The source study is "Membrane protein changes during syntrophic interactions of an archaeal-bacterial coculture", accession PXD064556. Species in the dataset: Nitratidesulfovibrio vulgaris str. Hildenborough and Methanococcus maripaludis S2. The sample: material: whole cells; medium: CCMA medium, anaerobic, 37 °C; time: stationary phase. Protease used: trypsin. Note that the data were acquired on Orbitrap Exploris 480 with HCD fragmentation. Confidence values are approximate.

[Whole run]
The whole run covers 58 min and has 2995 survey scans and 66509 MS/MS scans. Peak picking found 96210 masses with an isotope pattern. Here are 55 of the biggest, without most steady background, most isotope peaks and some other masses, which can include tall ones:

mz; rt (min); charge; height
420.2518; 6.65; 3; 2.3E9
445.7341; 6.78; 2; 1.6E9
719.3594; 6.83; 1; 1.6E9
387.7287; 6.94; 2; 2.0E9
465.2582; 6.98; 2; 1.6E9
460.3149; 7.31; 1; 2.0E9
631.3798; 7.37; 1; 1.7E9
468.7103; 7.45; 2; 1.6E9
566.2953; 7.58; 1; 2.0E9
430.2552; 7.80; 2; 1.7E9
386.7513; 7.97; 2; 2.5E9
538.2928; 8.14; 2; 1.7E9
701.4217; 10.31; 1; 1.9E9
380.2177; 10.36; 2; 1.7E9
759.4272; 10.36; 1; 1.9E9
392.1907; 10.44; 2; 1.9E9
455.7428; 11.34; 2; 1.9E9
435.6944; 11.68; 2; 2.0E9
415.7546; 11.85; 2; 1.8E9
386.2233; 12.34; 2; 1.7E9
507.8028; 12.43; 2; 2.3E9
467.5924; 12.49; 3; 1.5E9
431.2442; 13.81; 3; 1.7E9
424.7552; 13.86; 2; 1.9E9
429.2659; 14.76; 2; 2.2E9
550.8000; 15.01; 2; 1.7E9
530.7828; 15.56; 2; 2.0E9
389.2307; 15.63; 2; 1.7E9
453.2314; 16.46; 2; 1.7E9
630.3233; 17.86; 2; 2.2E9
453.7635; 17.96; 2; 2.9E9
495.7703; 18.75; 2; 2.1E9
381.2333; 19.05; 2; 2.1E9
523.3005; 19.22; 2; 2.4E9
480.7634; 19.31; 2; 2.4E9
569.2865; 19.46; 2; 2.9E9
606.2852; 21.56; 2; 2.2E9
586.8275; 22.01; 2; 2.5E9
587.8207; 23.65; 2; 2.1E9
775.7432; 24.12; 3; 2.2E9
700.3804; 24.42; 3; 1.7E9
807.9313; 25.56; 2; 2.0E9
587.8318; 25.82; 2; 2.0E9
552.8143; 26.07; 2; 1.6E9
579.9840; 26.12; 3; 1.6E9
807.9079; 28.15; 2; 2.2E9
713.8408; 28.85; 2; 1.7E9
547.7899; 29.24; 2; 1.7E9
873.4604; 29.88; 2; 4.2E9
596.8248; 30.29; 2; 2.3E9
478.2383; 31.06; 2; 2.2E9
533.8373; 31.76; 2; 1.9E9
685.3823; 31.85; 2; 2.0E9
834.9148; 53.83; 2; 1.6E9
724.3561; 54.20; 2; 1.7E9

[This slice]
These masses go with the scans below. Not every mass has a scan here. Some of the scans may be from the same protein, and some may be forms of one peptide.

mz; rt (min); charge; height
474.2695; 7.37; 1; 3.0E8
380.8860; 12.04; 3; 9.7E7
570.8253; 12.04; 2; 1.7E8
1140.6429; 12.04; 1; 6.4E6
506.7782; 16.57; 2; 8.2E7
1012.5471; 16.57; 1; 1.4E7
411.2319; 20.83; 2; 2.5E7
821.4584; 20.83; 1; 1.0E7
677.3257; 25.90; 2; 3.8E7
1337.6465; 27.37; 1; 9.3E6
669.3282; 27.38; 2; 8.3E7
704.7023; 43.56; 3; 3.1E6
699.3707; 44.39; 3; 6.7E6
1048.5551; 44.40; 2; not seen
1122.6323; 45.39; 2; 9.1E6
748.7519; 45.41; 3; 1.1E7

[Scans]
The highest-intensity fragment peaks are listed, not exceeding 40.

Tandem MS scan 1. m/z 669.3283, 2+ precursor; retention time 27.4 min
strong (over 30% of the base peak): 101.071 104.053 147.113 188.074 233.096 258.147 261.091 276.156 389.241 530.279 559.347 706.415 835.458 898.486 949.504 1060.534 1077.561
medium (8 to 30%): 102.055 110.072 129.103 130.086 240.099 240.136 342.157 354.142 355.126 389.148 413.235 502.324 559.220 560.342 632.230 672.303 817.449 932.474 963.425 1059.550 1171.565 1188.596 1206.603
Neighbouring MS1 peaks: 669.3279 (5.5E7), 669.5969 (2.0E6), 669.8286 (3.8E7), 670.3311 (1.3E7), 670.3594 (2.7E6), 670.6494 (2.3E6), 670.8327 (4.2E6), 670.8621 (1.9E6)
Sequence: MEQNEFGLIEK
Chance of being right: 0.99
Lower-ranked matches: none
From: Small ribosomal subunit protein uS5 (rpsE, Q72CG3, Nitratidesulfovibrio vulgaris)
Assigned peaks: [(101.071, "imm Q"), (102.055, "imm E"), (104.053, "imm M"), (129.103, "y1-H2O"), (130.086, "y1-NH3"), (147.113, "y1"), (233.096, "a2"), (258.147, "y2-H2O"), (261.091, "b2"), (276.156, "y2"), (389.148, "b3"), (389.241, "y3"), (502.324, "y4"), (530.279, "y9-H2O++"), (559.347, "y5"), (632.230, "b5"), (706.415, "y6"), (817.449, "y7-H2O"), (835.458, "y7"), (932.474, "y8-NH3"), (949.504, "y8"), (1059.550, "y9-H2O"), (1060.534, "y9-NH3"), (1077.561, "y9"), (1188.596, "y10-H2O"), (1206.603, "y10")]

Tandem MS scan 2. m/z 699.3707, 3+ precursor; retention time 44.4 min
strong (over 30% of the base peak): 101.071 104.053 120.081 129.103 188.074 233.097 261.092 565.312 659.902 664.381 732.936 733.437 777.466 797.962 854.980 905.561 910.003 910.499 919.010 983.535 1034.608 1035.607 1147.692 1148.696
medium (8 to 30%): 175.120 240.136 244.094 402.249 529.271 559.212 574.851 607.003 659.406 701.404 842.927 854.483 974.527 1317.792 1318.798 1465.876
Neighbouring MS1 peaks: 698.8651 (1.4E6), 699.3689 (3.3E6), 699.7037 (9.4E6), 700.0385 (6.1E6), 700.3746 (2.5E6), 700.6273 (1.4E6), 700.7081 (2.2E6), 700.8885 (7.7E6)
Compared with scan 1, the neutral mass is about 758.45 Da heavier. Recurring here: scan 1's b2. Moved by the same mass: that scan's y1 to 905.561 (y7 here), y2 to 1034.608 (y8 here), y3 to 1147.692 (y9 here), y5 to 1317.792 (y11 here).
Sequence: MEQNEFGLIEKIVYLNR
Chance of being right: 0.99
Lower-ranked matches: none
From: Small ribosomal subunit protein uS5 (rpsE, Q72CG3, Nitratidesulfovibrio vulgaris)
Assigned peaks: [(101.071, "imm Q"), (104.053, "imm M"), (120.081, "imm F"), (175.120, "y1"), (233.097, "a2"), (244.094, "internal NE"), (261.092, "b2"), (402.249, "y3"), (565.312, "y4"), (659.406, "y11++"), (664.381, "y5"), (732.936, "y12++"), (777.466, "y6"), (854.483, "y14++"), (905.561, "y7"), (910.003, "y15-NH3++"), (910.499, "y15-NH3++ 13C"), (1034.608, "y8"), (1035.607, "y8 13C"), (1147.692, "y9"), (1148.696, "y9 13C"), (1317.792, "y11"), (1318.798, "y11 13C")]

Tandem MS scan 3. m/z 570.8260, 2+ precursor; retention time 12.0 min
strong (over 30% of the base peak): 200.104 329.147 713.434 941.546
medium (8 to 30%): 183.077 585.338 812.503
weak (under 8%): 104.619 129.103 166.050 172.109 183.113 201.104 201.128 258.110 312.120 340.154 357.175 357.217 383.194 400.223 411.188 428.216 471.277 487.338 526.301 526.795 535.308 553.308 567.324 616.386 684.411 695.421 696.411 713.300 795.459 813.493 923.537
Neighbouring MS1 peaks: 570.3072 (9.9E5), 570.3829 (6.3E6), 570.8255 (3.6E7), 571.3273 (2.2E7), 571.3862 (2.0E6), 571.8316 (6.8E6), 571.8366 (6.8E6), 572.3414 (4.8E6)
Sequence: AQEVPEALRK
Chance of being right: 0.99
Lower-ranked matches: none
From: Small ribosomal subunit protein uS5 (rpsE, Q72CG3, Nitratidesulfovibrio vulgaris)
Assigned peaks: [(129.103, "y1-H2O"), (172.109, "a2"), (183.077, "b2-NH3"), (200.104, "b2"), (258.110, "internal QE"), (312.120, "b3-NH3"), (329.147, "b3"), (357.217, "y6++"), (400.223, "a4"), (411.188, "b4-NH3"), (428.216, "b4"), (471.277, "y8++"), (487.338, "y4"), (526.301, "y9-H2O++"), (526.795, "y9-NH3++"), (535.308, "y9++"), (567.324, "internal PEALR"), (616.386, "y5"), (695.421, "y6-H2O"), (696.411, "y6-NH3"), (713.434, "y6"), (812.503, "y7"), (923.537, "y8-H2O"), (941.546, "y8")]

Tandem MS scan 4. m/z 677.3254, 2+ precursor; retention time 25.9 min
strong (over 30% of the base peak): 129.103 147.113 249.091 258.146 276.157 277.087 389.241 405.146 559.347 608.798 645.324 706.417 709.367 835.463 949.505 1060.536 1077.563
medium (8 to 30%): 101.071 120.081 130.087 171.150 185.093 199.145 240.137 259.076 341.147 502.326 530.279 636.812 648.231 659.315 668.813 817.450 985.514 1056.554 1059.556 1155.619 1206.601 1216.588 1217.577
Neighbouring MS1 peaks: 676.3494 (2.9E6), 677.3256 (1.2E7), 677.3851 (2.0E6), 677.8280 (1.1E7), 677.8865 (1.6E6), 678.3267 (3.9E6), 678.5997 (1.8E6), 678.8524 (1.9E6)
Relative to scan 1, this peptide measures about 15.99 Da heavier. Shared peaks include scan 1's y3, y4, y5, y6, y7, y8, y9 and y10. Shifted by that mass: that scan's b2 to 277.087, b3 to 405.146, b5 to 648.231.
Sequence: M(ox)EQNEFGLIEK
Chance of being right: 0.99
Lower-ranked matches: none
From: Small ribosomal subunit protein uS5 (rpsE, Q72CG3, Nitratidesulfovibrio vulgaris)
Assigned peaks: [(101.071, "imm Q"), (120.081, "imm F"), (129.103, "y1-H2O"), (130.087, "y1-NH3"), (147.113, "y1"), (249.091, "a2"), (258.146, "y2-H2O"), (259.076, "b2-H2O"), (276.157, "y2"), (277.087, "b2"), (341.147, "b3-CH4SO"), (389.241, "y3"), (405.146, "b3"), (502.326, "y4"), (530.279, "y9-H2O++"), (559.347, "y5"), (645.324, "p-CH4SO++"), (648.231, "b5"), (668.813, "p-NH3++"), (706.417, "y6"), (817.450, "y7-H2O"), (835.463, "y7"), (949.505, "y8"), (1059.556, "y9-H2O"), (1060.536, "y9-NH3"), (1077.563, "y9"), (1206.601, "y10")]
Further peaks fit a co-eluting peptide: VVVAYIPNEPPR (2+, m/z 677.39): b2 199.145, y6 709.367, y8 985.514, y9 1056.554, y10 1155.619

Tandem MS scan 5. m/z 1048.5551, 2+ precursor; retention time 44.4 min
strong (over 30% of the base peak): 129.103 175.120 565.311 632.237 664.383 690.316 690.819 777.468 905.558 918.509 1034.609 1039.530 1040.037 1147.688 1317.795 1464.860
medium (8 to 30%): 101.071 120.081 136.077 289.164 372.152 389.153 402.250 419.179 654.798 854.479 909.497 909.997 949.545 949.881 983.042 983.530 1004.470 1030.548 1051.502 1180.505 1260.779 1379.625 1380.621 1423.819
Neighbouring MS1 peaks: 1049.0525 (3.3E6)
The same neutral mass as scan 2, at another charge and at about the same time. Shared peaks include that scan's y4, y5, y6, y7, y8, y9, y11 and y14++.
Sequence: MEQNEFGLIEKIVYLNR
Chance of being right: 0.99
Lower-ranked matches: none
From: Small ribosomal subunit protein uS5 (rpsE, Q72CG3, Nitratidesulfovibrio vulgaris)
Assigned peaks: [(101.071, "imm Q"), (120.081, "imm F"), (136.077, "imm Y"), (175.120, "y1"), (289.164, "y2"), (372.152, "internal EQN"), (389.153, "b3"), (402.250, "y3"), (565.311, "y4"), (632.237, "b5"), (664.383, "y5"), (777.468, "y6"), (854.479, "y14++"), (905.558, "y7"), (909.497, "y15-H2O++"), (909.997, "y15-NH3++"), (918.509, "y15++"), (983.042, "y16++"), (1034.609, "y8"), (1039.530, "p-H2O++"), (1040.037, "p-NH3++"), (1147.688, "y9"), (1260.779, "y10"), (1317.795, "y11"), (1464.860, "y12")]

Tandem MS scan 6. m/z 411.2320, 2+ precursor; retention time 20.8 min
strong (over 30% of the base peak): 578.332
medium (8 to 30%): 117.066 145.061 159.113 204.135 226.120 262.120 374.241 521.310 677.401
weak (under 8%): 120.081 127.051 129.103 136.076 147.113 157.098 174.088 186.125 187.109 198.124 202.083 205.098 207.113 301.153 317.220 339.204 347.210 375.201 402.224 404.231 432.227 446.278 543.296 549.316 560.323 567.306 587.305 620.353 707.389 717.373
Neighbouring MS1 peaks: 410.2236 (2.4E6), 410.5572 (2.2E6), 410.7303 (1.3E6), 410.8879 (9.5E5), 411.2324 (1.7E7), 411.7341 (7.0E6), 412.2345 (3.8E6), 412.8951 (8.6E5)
Sequence: GSVGFGLGK
Chance of being right: 0.99
Lower-ranked matches: none
From: Small ribosomal subunit protein uS5 (rpsE, Q72CG3, Nitratidesulfovibrio vulgaris)
Assigned peaks: [(117.066, "a2"), (120.081, "imm F"), (127.051, "b2-H2O"), (129.103, "y1-H2O"), (145.061, "b2"), (147.113, "y1"), (157.098, "internal VG"), (186.125, "y2-H2O"), (187.109, "y2-NH3"), (204.135, "y2"), (205.098, "internal GF"), (226.120, "b3-H2O"), (262.120, "internal GFG"), (301.153, "b4"), (317.220, "y3"), (339.204, "y7++"), (374.241, "y4"), (402.224, "p-H2O++"), (521.310, "y5"), (578.332, "y6"), (677.401, "y7")]

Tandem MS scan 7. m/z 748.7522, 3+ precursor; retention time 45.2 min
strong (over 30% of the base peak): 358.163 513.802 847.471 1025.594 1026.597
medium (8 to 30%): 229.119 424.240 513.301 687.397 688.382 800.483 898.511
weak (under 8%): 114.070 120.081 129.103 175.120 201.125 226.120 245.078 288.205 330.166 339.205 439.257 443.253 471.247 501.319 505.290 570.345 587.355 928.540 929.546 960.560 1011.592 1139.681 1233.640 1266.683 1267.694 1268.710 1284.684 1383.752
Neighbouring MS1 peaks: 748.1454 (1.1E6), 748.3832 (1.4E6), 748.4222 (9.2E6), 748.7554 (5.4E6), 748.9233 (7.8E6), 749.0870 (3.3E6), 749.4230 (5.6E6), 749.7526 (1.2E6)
Sequence: KSMIEVPLIDGTLPYEILGR
Chance of being right: 0.90
Lower-ranked matches: none
From: Small ribosomal subunit protein uS5 (rpsE, Q72CG3, Nitratidesulfovibrio vulgaris)
Assigned peaks: [(175.120, "y1"), (424.240, "y7++"), (439.257, "internal IEVP"), (587.355, "y5"), (688.382, "b6"), (847.471, "y7"), (898.511, "b8"), (960.560, "y8"), (1011.592, "b9"), (1233.640, "y11"), (1266.683, "b12-H2O"), (1267.694, "b12-H2O 13C"), (1284.684, "b12")]
Further peaks fit a co-eluting peptide: IDELPQLWNVLR (2+, m/z 748.42): b2 229.119, y2 288.205, b3 358.163, b4 471.247, y4 501.319, y5 687.397, y6 800.483, y7 928.540, y8 1025.594

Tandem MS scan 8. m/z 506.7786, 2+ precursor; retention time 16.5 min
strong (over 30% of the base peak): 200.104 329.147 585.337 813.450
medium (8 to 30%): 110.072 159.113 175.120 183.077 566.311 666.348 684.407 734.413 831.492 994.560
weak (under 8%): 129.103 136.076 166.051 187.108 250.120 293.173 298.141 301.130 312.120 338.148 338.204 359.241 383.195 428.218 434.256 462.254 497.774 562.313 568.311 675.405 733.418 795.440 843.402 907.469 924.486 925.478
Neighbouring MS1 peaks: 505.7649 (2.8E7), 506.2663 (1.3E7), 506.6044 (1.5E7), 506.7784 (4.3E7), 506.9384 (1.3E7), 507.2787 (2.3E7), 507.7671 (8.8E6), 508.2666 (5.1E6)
Against scan 3, this peptide measures about 128.09 Da lighter. The peaks in common include scan 3's b2, b3 and b4. Moved by the same mass, divided by the ion's charge: that scan's y4 to 359.241 (y3 here), y6 to 585.337 (y5 here), y6++ to 293.173 (y5++ here), y7 to 684.407 (y6 here), y8 to 813.450 (y7 here).
Sequence: AQEVPEALR
Chance of being right: 0.99
Lower-ranked matches: none
From: Small ribosomal subunit protein uS5 (rpsE, Q72CG3, Nitratidesulfovibrio vulgaris)
Assigned peaks: [(175.120, "y1"), (183.077, "b2-NH3"), (200.104, "b2"), (293.173, "y5++"), (298.141, "internal PEA"), (312.120, "b3-NH3"), (329.147, "b3"), (359.241, "y3"), (428.218, "b4"), (462.254, "y8-H2O++"), (497.774, "p-H2O++"), (568.311, "y5-NH3"), (585.337, "y5"), (684.407, "y6"), (795.440, "y7-H2O"), (813.450, "y7"), (924.486, "y8-NH3")]

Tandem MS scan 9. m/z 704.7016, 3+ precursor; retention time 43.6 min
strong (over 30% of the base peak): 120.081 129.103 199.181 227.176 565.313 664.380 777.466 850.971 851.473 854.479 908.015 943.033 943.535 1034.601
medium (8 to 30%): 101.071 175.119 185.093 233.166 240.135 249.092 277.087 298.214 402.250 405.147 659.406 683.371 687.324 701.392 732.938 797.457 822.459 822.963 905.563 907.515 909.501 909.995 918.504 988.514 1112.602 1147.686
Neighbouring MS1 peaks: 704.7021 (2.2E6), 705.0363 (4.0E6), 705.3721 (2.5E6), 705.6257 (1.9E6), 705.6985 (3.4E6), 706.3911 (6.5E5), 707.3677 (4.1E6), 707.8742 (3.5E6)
Relative to scan 5, this peptide measures about 15.99 Da heavier. Recurring here: scan 5's y4, y5, y6, y7, y8, y9, y14++ and y15++. Moved by the same mass: that scan's b3 to 405.147.
Sequence: M(ox)EQNEFGLIEKIVYLNR
Chance of being right: 0.99
Lower-ranked matches: none
From: Small ribosomal subunit protein uS5 (rpsE, Q72CG3, Nitratidesulfovibrio vulgaris)
Assigned peaks: [(101.071, "imm Q"), (120.081, "imm F"), (175.119, "y1"), (199.181, "internal LI-CO"), (227.176, "internal LI"), (249.092, "a2"), (277.087, "b2"), (402.250, "y3"), (405.147, "b3"), (565.313, "y4"), (659.406, "y11++"), (664.380, "y5"), (683.371, "p-CH4SO+++"), (732.938, "y12++"), (777.466, "y6"), (797.457, "y13++"), (854.479, "y14++"), (905.563, "y7"), (909.501, "y15-H2O++"), (909.995, "y15-NH3++"), (918.504, "y15++"), (1034.601, "y8"), (1147.686, "y9")]

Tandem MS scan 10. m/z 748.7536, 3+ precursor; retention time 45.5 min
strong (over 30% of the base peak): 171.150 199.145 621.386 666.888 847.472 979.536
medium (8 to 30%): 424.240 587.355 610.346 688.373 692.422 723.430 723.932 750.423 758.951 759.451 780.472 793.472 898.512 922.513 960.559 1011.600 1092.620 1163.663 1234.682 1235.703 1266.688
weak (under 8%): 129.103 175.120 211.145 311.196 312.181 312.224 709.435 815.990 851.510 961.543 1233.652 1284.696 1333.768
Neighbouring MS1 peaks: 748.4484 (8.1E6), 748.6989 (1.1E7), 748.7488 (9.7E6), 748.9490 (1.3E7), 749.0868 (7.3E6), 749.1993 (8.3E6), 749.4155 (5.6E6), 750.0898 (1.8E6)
Same precursor as scan 7 and at about the same time. Shared peaks include scan 7's b9, b12, y1, y5, y7, y7++, y8 and y11.
Sequence: KSMIEVPLIDGTLPYEILGR
Chance of being right: 0.90
Lower-ranked matches: none
From: Small ribosomal subunit protein uS5 (rpsE, Q72CG3, Nitratidesulfovibrio vulgaris)
Assigned peaks: [(175.120, "y1"), (424.240, "y7++"), (587.355, "y5"), (688.373, "b6"), (750.423, "y6"), (847.472, "y7"), (898.512, "b8"), (960.559, "y8"), (1011.600, "b9"), (1233.652, "y11"), (1266.688, "b12-H2O"), (1284.696, "b12")]
Further peaks fit a co-eluting peptide: VVLPAGTLLRPQEVGLLAALGETAPLVHR (4+, m/z 748.45): b2 199.145, y2 312.181, y5 621.386, y6 692.422, y7 793.472, y8 922.513, y9 979.536, y10 1092.620, y11 1163.663

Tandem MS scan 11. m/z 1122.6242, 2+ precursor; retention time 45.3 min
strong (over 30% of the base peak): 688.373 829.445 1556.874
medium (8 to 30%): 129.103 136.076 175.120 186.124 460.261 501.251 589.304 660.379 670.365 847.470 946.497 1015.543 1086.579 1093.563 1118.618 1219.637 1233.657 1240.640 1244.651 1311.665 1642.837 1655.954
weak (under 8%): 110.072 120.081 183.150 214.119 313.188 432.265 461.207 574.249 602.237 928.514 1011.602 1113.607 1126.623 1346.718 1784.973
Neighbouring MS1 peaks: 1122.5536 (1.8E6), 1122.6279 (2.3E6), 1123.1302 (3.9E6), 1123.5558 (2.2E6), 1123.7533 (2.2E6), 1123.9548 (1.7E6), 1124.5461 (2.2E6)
Same neutral mass as scan 7, in a different charge state and at about the same time. Recurring here: scan 7's b6, b9, y1, y7 and y11.
Sequence: KSMIEVPLIDGTLPYEILGR
Chance of being right: 0.90
Lower-ranked matches: none
From: Small ribosomal subunit protein uS5 (rpsE, Q72CG3, Nitratidesulfovibrio vulgaris)
Assigned peaks: [(136.076, "imm Y"), (175.120, "y1"), (432.265, "a4"), (460.261, "b4"), (461.207, "internal SMIE"), (589.304, "b5"), (660.379, "a6"), (670.365, "b6-H2O"), (688.373, "b6"), (829.445, "b15++"), (847.470, "y7"), (1011.602, "b9"), (1113.607, "p-H2O++"), (1118.618, "y10"), (1126.623, "b10"), (1233.657, "y11"), (1346.718, "y12"), (1556.874, "y14"), (1655.954, "y15"), (1784.973, "y16")]

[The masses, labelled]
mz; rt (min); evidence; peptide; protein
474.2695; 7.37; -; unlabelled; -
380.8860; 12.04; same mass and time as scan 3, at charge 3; AQEVPEALRK; rpsE
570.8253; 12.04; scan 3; AQEVPEALRK; rpsE
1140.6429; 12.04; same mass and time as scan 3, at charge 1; AQEVPEALRK; rpsE
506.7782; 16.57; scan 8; AQEVPEALR; rpsE
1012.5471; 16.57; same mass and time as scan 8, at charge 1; AQEVPEALR; rpsE
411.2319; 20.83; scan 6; GSVGFGLGK; rpsE
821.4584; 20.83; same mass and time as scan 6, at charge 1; GSVGFGLGK; rpsE
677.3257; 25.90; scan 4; M(ox)EQNEFGLIEK; rpsE
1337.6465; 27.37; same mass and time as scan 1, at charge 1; MEQNEFGLIEK; rpsE
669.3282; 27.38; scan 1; MEQNEFGLIEK; rpsE
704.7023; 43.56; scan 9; M(ox)EQNEFGLIEKIVYLNR; rpsE
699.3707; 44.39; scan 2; MEQNEFGLIEKIVYLNR; rpsE
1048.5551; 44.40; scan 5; MEQNEFGLIEKIVYLNR; rpsE
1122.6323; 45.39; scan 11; KSMIEVPLIDGTLPYEILGR; rpsE
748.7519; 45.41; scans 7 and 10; KSMIEVPLIDGTLPYEILGR; rpsE

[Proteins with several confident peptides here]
- Scans 1, 2, 3, 4, 5, 6, 7, 8, 9, 10 and 11: 6 peptides of Small ribosomal subunit protein uS5 (rpsE, Q72CG3, Nitratidesulfovibrio vulgaris). These scans cover residues 1-17, 41-59 and 66-85 of its 163 residues.